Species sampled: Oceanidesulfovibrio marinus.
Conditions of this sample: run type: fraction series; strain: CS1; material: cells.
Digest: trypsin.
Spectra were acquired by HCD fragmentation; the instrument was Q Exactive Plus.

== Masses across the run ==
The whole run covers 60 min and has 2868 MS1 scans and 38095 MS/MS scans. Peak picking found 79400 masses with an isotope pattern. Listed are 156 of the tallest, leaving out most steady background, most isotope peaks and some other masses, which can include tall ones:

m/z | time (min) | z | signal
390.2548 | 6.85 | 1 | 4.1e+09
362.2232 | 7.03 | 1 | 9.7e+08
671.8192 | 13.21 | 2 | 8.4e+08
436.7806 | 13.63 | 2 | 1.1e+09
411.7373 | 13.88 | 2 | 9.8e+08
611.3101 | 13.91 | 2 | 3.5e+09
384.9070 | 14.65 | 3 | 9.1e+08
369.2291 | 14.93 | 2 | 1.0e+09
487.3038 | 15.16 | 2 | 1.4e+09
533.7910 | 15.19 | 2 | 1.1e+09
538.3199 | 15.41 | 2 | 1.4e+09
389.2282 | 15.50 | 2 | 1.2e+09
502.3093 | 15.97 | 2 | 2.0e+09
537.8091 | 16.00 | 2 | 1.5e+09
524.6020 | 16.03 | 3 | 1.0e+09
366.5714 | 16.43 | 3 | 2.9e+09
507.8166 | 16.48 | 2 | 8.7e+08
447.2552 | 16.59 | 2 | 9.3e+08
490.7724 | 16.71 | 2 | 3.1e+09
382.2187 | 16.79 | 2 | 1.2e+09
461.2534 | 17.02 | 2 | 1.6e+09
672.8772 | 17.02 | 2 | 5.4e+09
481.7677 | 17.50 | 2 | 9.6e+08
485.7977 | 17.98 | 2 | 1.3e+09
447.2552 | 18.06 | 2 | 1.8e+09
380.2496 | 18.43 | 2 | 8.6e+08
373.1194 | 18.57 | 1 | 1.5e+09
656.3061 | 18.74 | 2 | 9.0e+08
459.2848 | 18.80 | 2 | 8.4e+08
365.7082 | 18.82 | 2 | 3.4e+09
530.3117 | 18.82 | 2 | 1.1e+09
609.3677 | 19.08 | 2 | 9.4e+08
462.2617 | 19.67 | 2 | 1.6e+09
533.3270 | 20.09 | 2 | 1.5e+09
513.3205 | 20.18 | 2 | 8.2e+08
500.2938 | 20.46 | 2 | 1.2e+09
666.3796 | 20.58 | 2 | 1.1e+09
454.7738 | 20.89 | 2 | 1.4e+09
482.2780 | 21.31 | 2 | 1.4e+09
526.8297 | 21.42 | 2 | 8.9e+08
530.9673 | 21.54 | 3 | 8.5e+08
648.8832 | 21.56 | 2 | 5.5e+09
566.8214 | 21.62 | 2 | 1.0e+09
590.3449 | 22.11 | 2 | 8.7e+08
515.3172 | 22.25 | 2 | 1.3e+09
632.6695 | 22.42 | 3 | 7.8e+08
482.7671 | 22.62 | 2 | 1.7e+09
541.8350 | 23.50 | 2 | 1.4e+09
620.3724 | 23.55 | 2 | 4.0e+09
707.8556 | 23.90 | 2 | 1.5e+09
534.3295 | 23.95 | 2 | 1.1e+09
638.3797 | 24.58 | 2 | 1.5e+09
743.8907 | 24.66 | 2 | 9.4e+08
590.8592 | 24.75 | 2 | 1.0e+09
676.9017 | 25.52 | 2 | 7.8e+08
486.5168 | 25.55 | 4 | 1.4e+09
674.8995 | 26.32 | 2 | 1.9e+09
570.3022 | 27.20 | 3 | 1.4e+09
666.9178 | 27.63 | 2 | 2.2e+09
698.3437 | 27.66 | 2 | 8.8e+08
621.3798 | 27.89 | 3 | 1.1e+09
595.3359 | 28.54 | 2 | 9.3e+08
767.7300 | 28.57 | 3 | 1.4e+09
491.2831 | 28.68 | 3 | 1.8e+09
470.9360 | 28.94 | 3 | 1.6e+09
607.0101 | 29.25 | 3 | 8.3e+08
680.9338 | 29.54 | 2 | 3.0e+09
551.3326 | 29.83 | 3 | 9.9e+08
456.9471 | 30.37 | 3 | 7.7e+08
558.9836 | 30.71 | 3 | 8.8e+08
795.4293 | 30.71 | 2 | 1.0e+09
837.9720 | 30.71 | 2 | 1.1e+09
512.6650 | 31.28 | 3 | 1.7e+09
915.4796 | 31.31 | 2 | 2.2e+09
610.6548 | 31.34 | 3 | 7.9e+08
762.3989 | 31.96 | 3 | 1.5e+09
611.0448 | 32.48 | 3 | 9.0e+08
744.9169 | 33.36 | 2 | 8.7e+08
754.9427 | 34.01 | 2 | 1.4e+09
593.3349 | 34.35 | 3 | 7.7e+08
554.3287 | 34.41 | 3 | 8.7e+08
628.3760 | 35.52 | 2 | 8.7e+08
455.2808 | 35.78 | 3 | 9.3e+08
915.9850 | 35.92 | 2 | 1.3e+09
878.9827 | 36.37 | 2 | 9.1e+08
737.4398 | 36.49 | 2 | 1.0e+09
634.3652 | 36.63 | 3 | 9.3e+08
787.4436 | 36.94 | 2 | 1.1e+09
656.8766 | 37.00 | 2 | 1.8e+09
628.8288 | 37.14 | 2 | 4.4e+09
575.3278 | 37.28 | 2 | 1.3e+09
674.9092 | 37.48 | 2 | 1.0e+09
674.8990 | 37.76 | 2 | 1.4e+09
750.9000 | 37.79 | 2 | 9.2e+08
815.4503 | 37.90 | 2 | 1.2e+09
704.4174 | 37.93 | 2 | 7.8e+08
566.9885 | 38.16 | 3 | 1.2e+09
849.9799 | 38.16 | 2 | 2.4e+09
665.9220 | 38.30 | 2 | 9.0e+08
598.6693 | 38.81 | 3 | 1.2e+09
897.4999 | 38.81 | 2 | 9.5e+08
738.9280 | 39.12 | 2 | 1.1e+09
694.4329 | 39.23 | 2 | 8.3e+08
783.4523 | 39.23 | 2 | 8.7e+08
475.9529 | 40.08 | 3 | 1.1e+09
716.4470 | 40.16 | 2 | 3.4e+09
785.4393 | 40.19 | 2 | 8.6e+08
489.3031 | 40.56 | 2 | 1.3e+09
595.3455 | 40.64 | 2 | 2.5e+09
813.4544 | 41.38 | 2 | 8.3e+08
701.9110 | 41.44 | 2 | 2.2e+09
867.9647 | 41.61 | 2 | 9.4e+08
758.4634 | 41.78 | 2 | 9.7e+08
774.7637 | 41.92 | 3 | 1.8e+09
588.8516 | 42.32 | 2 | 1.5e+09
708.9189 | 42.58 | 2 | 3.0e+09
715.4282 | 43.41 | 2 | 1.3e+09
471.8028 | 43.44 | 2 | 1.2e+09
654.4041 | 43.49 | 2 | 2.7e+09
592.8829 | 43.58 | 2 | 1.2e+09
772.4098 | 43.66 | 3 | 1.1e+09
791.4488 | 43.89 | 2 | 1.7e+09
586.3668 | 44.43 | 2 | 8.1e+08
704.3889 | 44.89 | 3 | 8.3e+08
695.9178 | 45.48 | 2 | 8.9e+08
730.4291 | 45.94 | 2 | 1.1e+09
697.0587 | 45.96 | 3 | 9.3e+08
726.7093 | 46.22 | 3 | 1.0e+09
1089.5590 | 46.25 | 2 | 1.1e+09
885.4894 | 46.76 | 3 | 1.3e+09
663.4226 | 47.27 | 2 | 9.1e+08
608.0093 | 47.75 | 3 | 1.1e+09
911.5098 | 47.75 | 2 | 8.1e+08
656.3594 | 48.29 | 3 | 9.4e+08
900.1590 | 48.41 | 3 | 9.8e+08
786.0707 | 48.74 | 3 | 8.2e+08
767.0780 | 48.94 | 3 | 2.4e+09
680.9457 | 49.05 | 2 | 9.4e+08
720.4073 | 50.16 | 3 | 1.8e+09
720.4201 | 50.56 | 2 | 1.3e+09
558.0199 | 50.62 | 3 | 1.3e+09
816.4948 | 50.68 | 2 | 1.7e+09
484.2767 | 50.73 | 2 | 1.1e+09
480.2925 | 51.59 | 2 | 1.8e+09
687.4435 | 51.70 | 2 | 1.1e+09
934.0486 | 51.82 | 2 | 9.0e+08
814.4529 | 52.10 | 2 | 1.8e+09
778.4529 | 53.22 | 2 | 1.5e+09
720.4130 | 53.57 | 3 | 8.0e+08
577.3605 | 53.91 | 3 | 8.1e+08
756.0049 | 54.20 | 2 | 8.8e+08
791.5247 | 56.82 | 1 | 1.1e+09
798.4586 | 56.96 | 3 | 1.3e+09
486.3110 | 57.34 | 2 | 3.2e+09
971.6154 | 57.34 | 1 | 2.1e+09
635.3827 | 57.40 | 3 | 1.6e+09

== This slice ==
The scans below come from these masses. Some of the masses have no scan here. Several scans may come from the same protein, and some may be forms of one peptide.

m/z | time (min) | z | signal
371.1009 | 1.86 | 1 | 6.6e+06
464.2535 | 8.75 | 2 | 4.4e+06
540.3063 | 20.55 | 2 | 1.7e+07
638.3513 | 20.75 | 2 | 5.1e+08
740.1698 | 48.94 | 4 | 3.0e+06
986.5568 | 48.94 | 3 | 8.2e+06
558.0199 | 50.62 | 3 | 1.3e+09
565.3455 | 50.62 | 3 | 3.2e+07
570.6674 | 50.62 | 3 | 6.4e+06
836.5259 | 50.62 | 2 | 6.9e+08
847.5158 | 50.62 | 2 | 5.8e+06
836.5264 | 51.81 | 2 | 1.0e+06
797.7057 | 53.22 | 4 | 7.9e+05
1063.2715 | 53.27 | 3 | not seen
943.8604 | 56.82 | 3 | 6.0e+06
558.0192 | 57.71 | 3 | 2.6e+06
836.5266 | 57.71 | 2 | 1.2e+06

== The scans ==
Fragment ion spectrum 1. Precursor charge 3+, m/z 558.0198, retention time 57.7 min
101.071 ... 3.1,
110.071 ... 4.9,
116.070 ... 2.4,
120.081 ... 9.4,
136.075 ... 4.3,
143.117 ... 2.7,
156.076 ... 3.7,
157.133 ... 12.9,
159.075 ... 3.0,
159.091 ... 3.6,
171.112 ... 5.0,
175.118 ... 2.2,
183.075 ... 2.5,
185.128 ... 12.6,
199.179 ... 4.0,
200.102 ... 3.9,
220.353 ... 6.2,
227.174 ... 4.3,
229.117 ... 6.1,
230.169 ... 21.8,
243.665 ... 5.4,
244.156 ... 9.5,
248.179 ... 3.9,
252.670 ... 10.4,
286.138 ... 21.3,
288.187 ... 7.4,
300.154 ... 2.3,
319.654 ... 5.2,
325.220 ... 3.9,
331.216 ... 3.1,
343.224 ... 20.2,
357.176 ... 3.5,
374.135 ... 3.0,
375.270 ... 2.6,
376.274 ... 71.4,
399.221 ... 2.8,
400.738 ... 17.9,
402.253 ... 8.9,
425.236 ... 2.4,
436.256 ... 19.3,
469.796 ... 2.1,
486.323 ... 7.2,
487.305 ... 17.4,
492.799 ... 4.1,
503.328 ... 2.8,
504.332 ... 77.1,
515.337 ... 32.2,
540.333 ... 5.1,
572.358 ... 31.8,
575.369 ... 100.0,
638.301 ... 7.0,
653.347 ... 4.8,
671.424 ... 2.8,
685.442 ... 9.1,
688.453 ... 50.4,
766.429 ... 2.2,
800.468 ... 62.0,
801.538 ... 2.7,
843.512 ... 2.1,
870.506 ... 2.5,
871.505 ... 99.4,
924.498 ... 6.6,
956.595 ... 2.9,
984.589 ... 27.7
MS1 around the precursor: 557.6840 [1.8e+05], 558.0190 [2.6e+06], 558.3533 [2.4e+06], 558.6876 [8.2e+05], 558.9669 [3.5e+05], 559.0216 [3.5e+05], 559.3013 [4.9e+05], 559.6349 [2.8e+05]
First choice: [TMT6plex]-TAIGLDAILAQK[TMT6plex] [secure, 99%]
Peak identities:
376.274,y1
504.332,y2
252.670,y2(2+)
575.369,y3
288.187,y3(2+)
688.453,y4
801.538,y5
331.216,b1
402.253,b2
515.337,b3
572.358,b4
685.442,b5
800.468,b6
871.505,b7
984.589,b8
486.323,y2-H2O
487.305,y2-NH3
244.156,y2-NH3(2+)
843.512,a7
956.595,a8
143.117,internal IG-CO
157.133,internal AI-CO
171.112,internal IG
185.128,internal AI
199.179,internal IL-CO
200.102,internal AQ
227.174,internal IL
229.117,internal LD
286.138,internal GLD
300.154,internal LDA
357.176,internal GLDA
399.221,internal IGLD
101.071,Imm-Q
230.169,tag ion

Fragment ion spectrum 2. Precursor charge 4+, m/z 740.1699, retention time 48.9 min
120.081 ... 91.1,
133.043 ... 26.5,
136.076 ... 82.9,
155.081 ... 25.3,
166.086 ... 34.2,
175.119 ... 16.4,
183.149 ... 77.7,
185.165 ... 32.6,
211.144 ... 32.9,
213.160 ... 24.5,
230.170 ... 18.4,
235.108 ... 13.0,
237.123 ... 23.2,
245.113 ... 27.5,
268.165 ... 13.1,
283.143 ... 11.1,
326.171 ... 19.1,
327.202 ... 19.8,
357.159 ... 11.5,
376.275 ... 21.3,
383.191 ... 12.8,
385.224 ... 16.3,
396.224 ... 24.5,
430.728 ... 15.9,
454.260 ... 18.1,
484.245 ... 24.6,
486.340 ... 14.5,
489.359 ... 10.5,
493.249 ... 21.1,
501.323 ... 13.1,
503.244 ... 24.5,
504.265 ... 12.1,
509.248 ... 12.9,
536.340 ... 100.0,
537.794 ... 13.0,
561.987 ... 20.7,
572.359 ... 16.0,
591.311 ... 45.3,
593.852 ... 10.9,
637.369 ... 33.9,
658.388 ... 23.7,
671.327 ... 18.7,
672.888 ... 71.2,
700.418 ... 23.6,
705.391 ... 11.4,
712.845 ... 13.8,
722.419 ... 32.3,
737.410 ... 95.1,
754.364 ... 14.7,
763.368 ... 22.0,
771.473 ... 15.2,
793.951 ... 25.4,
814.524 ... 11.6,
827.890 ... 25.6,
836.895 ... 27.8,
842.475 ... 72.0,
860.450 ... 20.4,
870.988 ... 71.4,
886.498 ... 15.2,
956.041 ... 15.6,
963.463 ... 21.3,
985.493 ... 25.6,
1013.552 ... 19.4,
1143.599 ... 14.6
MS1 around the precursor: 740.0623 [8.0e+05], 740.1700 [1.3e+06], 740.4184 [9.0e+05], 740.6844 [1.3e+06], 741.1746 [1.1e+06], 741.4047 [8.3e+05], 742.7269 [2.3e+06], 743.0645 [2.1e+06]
First choice: VINPLGQPIDGLGPIEASDTRPVELK[TMT6plex] [secure, 99%]
Peak identities:
376.275,y1
489.359,y2
814.524,y5
536.340,y7(2+)
593.852,y8(2+)
637.369,y9(2+)
672.888,y10(2+)
737.410,y11(2+)
793.951,y12(2+)
842.475,y13(2+)
561.987,y13(3+)
870.988,y14(2+)
956.041,y16(2+)
1013.552,y17(2+)
213.160,b2
327.202,b3
722.419,b7
705.391,b7-NH3
185.165,a2
268.165,internal PLG
326.171,internal PID
383.191,internal PIDG
396.224,internal PLGQ
230.170,tag ion

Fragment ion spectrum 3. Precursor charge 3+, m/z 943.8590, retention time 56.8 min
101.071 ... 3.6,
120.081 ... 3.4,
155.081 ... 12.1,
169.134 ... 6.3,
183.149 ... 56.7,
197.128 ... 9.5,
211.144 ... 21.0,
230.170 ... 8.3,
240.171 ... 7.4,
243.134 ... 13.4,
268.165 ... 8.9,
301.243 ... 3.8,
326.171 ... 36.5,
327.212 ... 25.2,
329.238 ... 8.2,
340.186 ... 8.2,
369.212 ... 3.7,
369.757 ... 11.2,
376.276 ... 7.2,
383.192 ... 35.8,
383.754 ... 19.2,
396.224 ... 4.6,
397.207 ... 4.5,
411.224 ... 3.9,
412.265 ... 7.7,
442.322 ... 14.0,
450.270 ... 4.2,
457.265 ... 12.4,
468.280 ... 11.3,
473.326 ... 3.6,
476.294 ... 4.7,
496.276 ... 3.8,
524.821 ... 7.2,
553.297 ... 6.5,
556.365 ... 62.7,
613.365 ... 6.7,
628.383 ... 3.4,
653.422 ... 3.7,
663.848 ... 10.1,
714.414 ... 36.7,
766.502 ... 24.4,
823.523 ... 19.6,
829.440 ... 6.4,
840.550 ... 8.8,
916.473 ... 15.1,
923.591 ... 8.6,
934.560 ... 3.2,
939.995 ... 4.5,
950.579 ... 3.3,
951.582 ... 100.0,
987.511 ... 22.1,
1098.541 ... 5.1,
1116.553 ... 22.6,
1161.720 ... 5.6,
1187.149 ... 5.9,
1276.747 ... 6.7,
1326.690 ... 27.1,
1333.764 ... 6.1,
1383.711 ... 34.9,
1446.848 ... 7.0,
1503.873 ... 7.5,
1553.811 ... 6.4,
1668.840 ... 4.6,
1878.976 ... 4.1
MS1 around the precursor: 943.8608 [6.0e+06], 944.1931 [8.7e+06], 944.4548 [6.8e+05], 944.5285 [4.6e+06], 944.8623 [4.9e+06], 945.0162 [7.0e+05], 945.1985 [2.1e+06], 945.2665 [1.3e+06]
First choice: [TMT6plex]-VINPLGQPIDGLGPIEASDTRPVEL [secure, 99%]
Peak identities:
457.265,y4
613.365,y5
714.414,y6
829.440,y7
916.473,y8
987.511,y9
1116.553,y10
1326.690,y12
663.848,y12(2+)
1383.711,y13
1553.811,y15
1668.840,y16
1878.976,y18
939.995,y18(2+)
329.238,b1
442.322,b2
556.365,b3
653.422,b4
766.502,b5
823.523,b6
951.582,b7
1161.720,b9
1276.747,b10
1333.764,b11
1446.848,b12
1503.873,b13
1187.149,b21(2+)
243.134,y2-H2O
1098.541,y10-H2O
934.560,b7-NH3
301.243,a1
923.591,a7
155.081,internal GP
169.134,internal PV-CO
183.149,internal PL-CO
197.128,internal PV
211.144,internal PL
268.165,internal PLG
326.171,internal PID
340.186,internal PIE
383.192,internal PIDG
396.224,internal PLGQ
397.207,internal GPIE
411.224,internal PIEA
496.276,internal PIDGL
553.297,internal PIDGLG
101.071,Imm-Q
230.170,tag ion

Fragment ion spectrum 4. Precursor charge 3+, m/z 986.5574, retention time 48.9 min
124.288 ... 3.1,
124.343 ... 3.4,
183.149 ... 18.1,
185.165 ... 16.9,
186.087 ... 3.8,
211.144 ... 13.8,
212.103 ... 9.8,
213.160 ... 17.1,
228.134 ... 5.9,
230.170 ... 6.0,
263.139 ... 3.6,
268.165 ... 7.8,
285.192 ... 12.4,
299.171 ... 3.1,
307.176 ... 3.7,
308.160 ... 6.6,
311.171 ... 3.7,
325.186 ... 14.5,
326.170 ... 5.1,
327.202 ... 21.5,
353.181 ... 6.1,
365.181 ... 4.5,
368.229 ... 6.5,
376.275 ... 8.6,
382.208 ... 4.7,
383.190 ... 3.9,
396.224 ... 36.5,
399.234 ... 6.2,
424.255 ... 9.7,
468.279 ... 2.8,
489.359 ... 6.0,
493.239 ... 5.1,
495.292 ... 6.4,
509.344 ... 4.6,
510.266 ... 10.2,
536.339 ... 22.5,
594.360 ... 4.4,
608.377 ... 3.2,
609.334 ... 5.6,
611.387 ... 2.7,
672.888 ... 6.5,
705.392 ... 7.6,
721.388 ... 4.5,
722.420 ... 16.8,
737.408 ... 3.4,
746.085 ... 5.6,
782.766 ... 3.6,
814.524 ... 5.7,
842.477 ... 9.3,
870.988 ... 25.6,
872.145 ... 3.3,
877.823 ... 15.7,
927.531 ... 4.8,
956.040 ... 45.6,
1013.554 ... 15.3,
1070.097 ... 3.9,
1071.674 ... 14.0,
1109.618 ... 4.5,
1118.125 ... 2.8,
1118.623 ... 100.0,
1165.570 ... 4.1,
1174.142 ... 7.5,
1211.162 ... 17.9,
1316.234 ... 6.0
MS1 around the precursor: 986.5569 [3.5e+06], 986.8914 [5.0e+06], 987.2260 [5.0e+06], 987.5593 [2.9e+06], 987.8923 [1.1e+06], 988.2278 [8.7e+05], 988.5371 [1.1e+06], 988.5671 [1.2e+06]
The same neutral mass as scan 2, in a different charge state and at about the same time. Recurring here: scan 2's y5, y7(2+), y10(2+), y11(2+), y13(2+), y14(2+), y16(2+) and y17(2+).
First choice: VINPLGQPIDGLGPIEASDTRPVELK[TMT6plex] [secure, 99%]
Peak identities:
376.275,y1
489.359,y2
814.524,y5
1071.674,y7
536.339,y7(2+)
672.888,y10(2+)
737.408,y11(2+)
842.477,y13(2+)
870.988,y14(2+)
927.531,y15(2+)
956.040,y16(2+)
1013.554,y17(2+)
1070.097,y18(2+)
1118.623,y19(2+)
1211.162,y21(2+)
1316.234,y23(2+)
877.823,y23(3+)
213.160,b2
327.202,b3
424.255,b4
594.360,b6
722.420,b7
1109.618,y19-H2O(2+)
1174.142,y20-NH3(2+)
705.392,b7-NH3
185.165,a2
183.149,internal PL-CO
186.087,internal GQ
211.144,internal PL
212.103,internal NP
228.134,internal IN
268.165,internal PLG
299.171,internal LGQ
325.186,internal INP
326.170,internal PID
382.208,internal NPLG
383.190,internal PIDG
396.224,internal PLGQ
230.170,tag ion

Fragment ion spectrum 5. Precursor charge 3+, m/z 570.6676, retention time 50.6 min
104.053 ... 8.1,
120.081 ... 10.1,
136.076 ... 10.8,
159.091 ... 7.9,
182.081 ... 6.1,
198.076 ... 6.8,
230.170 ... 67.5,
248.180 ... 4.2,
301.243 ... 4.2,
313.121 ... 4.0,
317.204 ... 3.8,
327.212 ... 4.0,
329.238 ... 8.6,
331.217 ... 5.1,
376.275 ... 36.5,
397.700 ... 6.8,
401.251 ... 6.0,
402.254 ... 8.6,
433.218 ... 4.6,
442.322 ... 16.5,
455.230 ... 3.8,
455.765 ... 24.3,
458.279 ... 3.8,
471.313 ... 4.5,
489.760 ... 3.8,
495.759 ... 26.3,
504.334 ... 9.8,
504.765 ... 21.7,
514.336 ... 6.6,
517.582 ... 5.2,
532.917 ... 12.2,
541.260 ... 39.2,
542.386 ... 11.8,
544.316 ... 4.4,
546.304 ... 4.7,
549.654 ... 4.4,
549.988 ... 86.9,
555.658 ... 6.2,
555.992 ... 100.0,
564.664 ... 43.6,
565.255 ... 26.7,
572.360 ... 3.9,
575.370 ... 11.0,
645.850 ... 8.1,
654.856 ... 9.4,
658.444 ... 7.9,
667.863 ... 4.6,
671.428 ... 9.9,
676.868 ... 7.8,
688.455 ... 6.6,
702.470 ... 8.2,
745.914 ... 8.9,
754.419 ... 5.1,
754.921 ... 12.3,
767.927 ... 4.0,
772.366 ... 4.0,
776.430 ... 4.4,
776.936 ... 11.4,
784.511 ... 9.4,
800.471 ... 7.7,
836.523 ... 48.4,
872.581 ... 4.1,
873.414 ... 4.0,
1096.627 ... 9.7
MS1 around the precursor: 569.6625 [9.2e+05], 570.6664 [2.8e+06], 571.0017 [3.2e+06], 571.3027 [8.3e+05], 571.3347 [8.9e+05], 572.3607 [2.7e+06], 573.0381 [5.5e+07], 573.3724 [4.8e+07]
Compared with scan 1, this peptide measures about 37.94 Da heavier. The peaks in common include scan 1's b1, b2, b4, y1, y2, y3 and y4.
First choice: [TMT6plex]-TAIGLDAILAQK[TMT6plex] and a calcium ion in place of two protons (+37.947 Da), position not fixed by the fragments [probable, 90%]
Peak identities:
376.275,y1
504.334,y2
575.370,y3
688.455,y4
872.581,y6
331.217,b1
402.254,b2
572.360,b4
671.428,y4-NH3
784.511,y5-NH3
504.765,y7-NH3(2+)
564.664,parent-H2O(3+)
230.170,tag ion

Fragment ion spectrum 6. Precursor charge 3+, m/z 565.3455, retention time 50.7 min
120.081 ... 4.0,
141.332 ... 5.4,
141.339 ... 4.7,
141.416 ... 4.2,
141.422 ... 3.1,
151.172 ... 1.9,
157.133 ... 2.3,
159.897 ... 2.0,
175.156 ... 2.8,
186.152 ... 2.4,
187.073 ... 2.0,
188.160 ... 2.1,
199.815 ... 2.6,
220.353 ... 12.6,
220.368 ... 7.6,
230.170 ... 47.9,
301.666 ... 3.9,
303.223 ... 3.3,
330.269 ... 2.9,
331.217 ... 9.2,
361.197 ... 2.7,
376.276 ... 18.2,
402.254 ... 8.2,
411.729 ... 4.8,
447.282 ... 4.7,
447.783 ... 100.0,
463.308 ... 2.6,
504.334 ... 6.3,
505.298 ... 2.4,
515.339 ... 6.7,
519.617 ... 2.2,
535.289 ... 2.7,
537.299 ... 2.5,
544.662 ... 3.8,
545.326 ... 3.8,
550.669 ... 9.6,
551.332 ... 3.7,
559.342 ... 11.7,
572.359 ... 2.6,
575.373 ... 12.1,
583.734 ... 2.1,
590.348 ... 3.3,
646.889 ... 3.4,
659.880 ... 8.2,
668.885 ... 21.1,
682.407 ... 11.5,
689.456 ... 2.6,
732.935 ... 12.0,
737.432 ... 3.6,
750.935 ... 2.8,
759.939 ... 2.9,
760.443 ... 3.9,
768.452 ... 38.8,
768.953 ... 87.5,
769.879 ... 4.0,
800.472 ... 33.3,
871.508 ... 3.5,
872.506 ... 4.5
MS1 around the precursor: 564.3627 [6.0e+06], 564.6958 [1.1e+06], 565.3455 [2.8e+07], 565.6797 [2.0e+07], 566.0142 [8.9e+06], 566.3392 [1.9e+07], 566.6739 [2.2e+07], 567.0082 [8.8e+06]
First choice: no peptide assigned

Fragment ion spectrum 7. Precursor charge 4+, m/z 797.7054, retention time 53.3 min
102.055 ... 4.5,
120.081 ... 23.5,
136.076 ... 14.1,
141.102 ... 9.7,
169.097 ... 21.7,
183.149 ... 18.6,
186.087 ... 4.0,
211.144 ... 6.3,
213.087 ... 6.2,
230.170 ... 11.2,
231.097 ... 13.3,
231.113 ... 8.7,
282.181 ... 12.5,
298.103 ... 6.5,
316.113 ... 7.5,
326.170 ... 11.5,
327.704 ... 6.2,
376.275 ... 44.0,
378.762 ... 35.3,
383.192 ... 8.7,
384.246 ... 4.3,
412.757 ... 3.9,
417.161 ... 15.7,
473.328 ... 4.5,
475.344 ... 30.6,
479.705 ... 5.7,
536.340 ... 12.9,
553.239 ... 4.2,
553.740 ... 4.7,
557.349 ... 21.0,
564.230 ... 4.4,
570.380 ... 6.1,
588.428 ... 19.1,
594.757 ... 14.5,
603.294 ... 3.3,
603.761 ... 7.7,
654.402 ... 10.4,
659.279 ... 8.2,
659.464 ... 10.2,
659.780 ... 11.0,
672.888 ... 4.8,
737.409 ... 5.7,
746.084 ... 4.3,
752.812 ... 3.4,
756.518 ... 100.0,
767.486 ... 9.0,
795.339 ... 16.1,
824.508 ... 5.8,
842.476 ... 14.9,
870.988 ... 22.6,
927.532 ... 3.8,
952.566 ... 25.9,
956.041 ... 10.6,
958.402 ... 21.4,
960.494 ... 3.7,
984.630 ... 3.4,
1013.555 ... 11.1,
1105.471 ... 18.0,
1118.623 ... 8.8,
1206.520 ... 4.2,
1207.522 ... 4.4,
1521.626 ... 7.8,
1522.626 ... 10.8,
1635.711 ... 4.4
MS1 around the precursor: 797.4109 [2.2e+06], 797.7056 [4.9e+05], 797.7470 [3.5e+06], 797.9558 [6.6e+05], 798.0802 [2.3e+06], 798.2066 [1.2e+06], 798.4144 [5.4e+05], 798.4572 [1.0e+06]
Against scan 2, the neutral mass is about 230.14 Da heavier. Recurring here: scan 2's y1, y7(2+), y10(2+), y11(2+), y13(2+), y14(2+), y16(2+) and y17(2+). Moved by the same mass: scan 2's b3 to 557.349, b7 to 952.566.
First choice: [TMT6plex]-VIN[Deamidated]PLGQPIDGLGPIEASDTRPVELK[TMT6plex] [probable, 95%]
Peak identities:
376.275,y1
536.340,y7(2+)
672.888,y10(2+)
737.409,y11(2+)
842.476,y13(2+)
870.988,y14(2+)
927.532,y15(2+)
956.041,y16(2+)
1013.555,y17(2+)
1118.623,y19(2+)
746.084,y19(3+)
557.349,b3
654.402,b4
767.486,b5
824.508,b6
952.566,b7
326.170,internal IN[Deamidated]P
383.192,internal N[Deamidated]PLG
102.055,Imm-E
230.170,tag ion

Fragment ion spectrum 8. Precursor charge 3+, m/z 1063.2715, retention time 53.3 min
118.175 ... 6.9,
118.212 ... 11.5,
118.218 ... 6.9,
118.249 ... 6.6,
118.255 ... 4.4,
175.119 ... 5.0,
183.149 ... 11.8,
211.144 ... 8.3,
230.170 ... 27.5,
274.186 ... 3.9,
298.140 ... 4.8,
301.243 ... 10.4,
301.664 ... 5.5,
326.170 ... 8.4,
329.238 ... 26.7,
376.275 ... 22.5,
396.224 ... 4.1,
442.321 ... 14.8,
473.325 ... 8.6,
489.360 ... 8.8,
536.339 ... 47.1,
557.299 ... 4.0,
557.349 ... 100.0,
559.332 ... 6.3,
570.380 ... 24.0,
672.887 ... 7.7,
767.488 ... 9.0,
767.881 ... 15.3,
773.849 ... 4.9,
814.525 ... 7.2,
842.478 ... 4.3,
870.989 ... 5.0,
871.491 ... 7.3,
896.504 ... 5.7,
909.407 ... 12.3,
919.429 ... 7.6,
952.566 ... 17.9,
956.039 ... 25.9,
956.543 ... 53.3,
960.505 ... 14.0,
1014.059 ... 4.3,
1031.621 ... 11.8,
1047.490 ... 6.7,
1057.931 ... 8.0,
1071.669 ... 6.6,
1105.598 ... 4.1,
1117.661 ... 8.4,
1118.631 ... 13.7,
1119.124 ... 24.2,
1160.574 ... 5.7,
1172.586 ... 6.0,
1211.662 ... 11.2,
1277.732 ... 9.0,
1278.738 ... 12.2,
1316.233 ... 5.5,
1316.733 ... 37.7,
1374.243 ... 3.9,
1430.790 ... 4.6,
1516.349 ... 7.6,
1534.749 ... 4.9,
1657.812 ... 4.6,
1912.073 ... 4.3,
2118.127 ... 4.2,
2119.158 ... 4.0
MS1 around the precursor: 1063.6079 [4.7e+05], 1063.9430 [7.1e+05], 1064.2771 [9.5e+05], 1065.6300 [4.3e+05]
The same neutral mass as scan 7, at another charge and at about the same time. Recurring here: scan 7's b7, y1, y7(2+), y10(2+), y13(2+), y14(2+), y16(2+) and y19(2+).
First choice: [TMT6plex]-VIN[Deamidated]PLGQPIDGLGPIEASDTRPVELK[TMT6plex] [secure, 99%]
Peak identities:
376.275,y1
489.360,y2
814.525,y5
1071.669,y7
536.339,y7(2+)
672.887,y10(2+)
842.478,y13(2+)
870.989,y14(2+)
956.039,y16(2+)
1118.631,y19(2+)
1316.233,y23(2+)
329.238,b1
442.321,b2
557.349,b3
767.488,b5
952.566,b7
1277.732,b10
1316.733,b11-H2O
301.243,a1
183.149,internal PL-CO
211.144,internal PL
326.170,internal IN[Deamidated]P
396.224,internal PLGQ
230.170,tag ion
871.491,y14(2+) iso1
956.543,y16(2+) iso1
1119.124,y19(2+) iso1
1278.738,b10 iso1

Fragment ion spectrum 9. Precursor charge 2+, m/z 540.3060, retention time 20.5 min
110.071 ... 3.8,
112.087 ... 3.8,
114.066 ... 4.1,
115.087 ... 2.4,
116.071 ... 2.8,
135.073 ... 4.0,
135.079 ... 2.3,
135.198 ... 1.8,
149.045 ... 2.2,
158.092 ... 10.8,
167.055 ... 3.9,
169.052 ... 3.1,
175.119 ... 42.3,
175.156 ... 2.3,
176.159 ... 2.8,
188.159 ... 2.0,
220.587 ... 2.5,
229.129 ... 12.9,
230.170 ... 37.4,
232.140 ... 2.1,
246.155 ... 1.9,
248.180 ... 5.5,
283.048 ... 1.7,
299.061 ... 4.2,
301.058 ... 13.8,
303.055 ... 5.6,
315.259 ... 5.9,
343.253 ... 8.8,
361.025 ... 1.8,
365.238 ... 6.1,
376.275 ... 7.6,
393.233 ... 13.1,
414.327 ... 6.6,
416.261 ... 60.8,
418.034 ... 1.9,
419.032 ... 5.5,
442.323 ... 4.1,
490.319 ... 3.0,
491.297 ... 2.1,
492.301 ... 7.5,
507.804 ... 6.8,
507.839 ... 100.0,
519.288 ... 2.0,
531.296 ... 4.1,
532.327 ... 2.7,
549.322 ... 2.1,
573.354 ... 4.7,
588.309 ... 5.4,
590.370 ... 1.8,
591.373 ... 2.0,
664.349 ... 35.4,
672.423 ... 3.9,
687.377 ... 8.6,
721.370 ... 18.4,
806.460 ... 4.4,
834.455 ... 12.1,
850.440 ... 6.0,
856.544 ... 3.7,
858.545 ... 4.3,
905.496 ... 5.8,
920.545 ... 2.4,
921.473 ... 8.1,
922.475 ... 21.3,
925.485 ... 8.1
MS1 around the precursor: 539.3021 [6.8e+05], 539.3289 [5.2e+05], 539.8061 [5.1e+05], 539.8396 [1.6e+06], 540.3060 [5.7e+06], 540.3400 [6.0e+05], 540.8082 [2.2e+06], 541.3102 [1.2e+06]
First choice: [TMT6plex]-YVGDGIAR [secure, 99%]
Peak identities:
175.119,y1
246.155,y2
416.261,y4
588.309,y6
687.377,y7
393.233,b1
492.301,b2
549.322,b3
664.349,b4
721.370,b5
834.455,b6
905.496,b7
158.092,y1-NH3
229.129,y2-NH3
365.238,a1
806.460,a6
112.087,Imm-R-NH3
230.170,tag ion

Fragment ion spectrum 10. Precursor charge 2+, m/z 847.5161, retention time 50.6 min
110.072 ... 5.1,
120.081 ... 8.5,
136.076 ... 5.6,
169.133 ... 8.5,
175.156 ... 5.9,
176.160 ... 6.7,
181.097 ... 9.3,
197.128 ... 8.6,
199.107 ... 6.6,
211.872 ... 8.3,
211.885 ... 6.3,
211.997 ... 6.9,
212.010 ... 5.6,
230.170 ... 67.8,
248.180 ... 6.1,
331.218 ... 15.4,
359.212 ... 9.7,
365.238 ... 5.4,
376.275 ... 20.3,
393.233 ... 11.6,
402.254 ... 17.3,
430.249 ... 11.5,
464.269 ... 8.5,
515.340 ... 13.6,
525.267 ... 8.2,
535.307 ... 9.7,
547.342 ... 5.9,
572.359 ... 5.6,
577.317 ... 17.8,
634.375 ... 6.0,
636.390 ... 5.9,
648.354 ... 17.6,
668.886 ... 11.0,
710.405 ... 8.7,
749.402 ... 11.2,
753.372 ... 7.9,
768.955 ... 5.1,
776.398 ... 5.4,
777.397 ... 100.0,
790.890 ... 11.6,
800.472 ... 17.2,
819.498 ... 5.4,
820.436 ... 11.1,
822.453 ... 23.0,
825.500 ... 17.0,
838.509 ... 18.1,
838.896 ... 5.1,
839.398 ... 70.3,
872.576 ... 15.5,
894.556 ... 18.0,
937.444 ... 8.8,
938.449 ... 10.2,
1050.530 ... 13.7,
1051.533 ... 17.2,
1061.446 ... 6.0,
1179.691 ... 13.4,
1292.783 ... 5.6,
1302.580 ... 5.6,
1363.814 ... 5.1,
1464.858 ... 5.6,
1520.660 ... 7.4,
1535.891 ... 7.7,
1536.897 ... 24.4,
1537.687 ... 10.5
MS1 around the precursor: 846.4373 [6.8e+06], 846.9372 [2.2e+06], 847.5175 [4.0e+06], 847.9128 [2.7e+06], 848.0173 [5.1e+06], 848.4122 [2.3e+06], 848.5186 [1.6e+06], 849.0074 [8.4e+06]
Against scan 1, the neutral mass is about 21.98 Da heavier. The peaks in common include that scan's b1, b2, b3, b4 and y1. Shifted by that mass: scan 1's b6 to 822.453.
First choice: [TMT6plex]-TAIGLDAILAQK[TMT6plex] and a sodium ion in place of a proton (+21.982 Da), position not fixed by the fragments [probable, 90%]
Peak identities:
376.275,y1
872.576,y6
1179.691,y9
1292.783,y10
1363.814,y11
331.218,b1
402.254,b2
515.340,b3
572.359,b4
822.453,b6
838.509,parent-H2O(2+)
230.170,tag ion

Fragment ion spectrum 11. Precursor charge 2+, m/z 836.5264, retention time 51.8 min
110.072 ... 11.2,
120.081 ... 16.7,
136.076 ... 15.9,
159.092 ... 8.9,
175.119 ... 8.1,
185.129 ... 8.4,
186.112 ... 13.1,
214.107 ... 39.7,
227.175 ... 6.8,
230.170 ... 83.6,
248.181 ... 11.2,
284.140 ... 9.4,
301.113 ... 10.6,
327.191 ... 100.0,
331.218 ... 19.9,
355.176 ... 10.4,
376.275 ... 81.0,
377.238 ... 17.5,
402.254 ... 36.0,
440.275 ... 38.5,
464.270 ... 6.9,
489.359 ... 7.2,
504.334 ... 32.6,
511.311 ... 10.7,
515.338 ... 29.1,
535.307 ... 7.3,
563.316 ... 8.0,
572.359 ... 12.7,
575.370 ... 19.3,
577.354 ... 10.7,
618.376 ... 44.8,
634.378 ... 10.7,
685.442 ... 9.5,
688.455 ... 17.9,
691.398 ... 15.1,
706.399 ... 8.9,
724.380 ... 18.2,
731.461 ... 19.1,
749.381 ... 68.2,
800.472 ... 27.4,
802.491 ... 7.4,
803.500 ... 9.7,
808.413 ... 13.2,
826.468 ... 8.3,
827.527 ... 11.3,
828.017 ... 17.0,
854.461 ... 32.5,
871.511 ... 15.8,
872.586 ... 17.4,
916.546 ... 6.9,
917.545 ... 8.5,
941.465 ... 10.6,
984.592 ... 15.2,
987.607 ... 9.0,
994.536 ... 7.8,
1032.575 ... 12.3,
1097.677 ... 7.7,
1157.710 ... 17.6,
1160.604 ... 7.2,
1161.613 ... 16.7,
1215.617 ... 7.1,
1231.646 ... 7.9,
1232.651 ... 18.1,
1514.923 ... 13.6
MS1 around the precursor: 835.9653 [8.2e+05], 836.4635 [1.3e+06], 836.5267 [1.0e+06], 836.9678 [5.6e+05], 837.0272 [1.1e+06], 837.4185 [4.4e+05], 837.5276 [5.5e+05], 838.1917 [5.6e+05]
Same neutral mass as scan 1, at another charge, but 6 min earlier. Recurring here: that scan's b5, b6, b7, b8, y1, y2, y3 and y4.
First choice: [TMT6plex]-TAIGLDAILAQK[TMT6plex] [secure, 99%]
Peak identities:
376.275,y1
504.334,y2
575.370,y3
688.455,y4
987.607,y7
1157.710,y9
331.218,b1
402.254,b2
515.338,b3
572.359,b4
685.442,b5
800.472,b6
871.511,b7
984.592,b8
1097.677,b9
828.017,parent-NH3(2+)
230.170,tag ion

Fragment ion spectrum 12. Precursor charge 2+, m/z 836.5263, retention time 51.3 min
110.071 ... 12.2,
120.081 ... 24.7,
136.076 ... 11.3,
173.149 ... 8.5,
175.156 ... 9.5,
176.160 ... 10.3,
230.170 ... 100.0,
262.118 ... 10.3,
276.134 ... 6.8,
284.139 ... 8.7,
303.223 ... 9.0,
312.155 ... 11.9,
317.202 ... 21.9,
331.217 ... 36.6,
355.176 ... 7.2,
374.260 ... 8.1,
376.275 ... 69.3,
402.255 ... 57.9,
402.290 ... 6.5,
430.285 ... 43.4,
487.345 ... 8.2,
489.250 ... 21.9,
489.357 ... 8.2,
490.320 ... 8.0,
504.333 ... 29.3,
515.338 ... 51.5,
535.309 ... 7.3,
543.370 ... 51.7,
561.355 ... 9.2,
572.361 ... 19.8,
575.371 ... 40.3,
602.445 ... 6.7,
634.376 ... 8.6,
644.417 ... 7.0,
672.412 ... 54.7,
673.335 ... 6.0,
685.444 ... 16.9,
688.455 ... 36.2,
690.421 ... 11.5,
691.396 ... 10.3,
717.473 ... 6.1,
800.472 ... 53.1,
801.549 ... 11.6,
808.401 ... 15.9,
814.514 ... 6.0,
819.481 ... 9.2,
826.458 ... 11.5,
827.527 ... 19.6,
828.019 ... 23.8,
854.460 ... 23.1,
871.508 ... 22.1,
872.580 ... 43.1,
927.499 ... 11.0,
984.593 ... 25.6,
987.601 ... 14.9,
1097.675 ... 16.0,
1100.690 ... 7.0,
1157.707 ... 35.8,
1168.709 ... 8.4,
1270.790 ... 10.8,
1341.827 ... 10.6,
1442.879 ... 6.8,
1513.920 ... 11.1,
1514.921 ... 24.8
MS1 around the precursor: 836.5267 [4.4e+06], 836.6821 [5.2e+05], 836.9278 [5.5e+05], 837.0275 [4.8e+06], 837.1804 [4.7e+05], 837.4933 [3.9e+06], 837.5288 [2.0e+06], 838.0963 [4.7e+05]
The same precursor as scan 11. The peaks in common include scan 11's b8, b9, y1, y2, y3, y4, y7 and y9.
First choice: [TMT6plex]-TAIGLDAILAQK[TMT6plex] [secure, 99%]
Peak identities:
376.275,y1
504.333,y2
575.371,y3
688.455,y4
872.580,y6
987.601,y7
1100.690,y8
1157.707,y9
1270.790,y10
1341.827,y11
331.217,b1
402.255,b2
515.338,b3
572.361,b4
685.444,b5
800.472,b6
871.508,b7
984.593,b8
1097.675,b9
1168.709,b10
303.223,a1
374.260,a2
487.345,a3
230.170,tag ion

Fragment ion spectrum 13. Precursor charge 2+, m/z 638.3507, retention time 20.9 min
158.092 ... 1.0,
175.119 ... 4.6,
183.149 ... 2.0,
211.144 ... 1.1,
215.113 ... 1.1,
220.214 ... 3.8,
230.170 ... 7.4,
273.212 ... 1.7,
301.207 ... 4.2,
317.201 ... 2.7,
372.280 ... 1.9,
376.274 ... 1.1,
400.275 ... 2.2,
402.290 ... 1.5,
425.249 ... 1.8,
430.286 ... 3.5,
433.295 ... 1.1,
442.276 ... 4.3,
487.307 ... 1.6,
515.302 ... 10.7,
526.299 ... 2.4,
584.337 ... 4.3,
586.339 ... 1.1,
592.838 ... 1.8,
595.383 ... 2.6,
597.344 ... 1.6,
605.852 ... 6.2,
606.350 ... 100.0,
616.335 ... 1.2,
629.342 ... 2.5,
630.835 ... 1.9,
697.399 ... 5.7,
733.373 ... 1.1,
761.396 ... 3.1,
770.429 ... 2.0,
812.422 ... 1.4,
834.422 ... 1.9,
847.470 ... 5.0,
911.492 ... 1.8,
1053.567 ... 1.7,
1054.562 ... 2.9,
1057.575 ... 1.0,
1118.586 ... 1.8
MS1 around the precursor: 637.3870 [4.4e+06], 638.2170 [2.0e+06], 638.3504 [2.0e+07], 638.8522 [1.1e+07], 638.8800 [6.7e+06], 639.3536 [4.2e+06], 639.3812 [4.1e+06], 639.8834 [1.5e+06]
First choice: [TMT6plex]-AVDAM[Oxidation]TPIGR [secure, 99%]
Peak identities:
175.119,y1
442.276,y4
761.396,y7
301.207,b1
400.275,b2
515.302,b3
586.339,b4
733.373,b5
834.422,b6
158.092,y1-NH3
215.113,y2-NH3
425.249,y4-NH3
526.299,y5-NH3
697.399,y7-CH4SO
812.422,y8-CH4SO
911.492,y9-CH4SO
273.212,a1
372.280,a2
487.307,a3
606.350,parent-CH4SO(2+)
629.342,parent-H2O(2+)
230.170,tag ion

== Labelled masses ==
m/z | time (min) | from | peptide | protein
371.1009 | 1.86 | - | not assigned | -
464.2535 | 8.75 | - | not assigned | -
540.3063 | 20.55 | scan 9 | [TMT6plex]-YVGDGIAR | atpA
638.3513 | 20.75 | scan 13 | [TMT6plex]-AVDAM[Oxidation]TPIGR | atpA
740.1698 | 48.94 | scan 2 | VINPLGQPIDGLGPIEASDTRPVELK[TMT6plex] | atpA
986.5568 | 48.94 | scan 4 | VINPLGQPIDGLGPIEASDTRPVELK[TMT6plex] | atpA
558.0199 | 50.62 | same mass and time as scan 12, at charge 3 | [TMT6plex]-TAIGLDAILAQK[TMT6plex] | atpA
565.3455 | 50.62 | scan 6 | not assigned | -
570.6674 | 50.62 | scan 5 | [TMT6plex]-TAIGLDAILAQK[TMT6plex] plus a calcium ion in place of two protons (+37.947 Da), site not determined | atpA
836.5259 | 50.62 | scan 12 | [TMT6plex]-TAIGLDAILAQK[TMT6plex] | atpA
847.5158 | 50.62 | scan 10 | [TMT6plex]-TAIGLDAILAQK[TMT6plex], carrying a sodium ion in place of a proton (+21.982 Da) at an undetermined site | atpA
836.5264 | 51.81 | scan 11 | [TMT6plex]-TAIGLDAILAQK[TMT6plex] | atpA
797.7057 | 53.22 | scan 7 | [TMT6plex]-VIN[Deamidated]PLGQPIDGLGPIEASDTRPVELK[TMT6plex] | atpA
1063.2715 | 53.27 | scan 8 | [TMT6plex]-VIN[Deamidated]PLGQPIDGLGPIEASDTRPVELK[TMT6plex] | atpA
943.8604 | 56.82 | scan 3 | [TMT6plex]-VINPLGQPIDGLGPIEASDTRPVEL | atpA
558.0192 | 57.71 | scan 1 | [TMT6plex]-TAIGLDAILAQK[TMT6plex] | atpA
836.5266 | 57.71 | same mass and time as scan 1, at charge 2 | [TMT6plex]-TAIGLDAILAQK[TMT6plex] | atpA

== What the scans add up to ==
- Scans 1, 2, 3, 4, 5, 7, 8, 9, 10, 11, 12 and 13: 5 peptides of ATP synthase subunit alpha (atpA, A0A6P1ZNI9). These scans cover residues 33-40, 107-132, 152-161 and 176-187 of its 502 residues.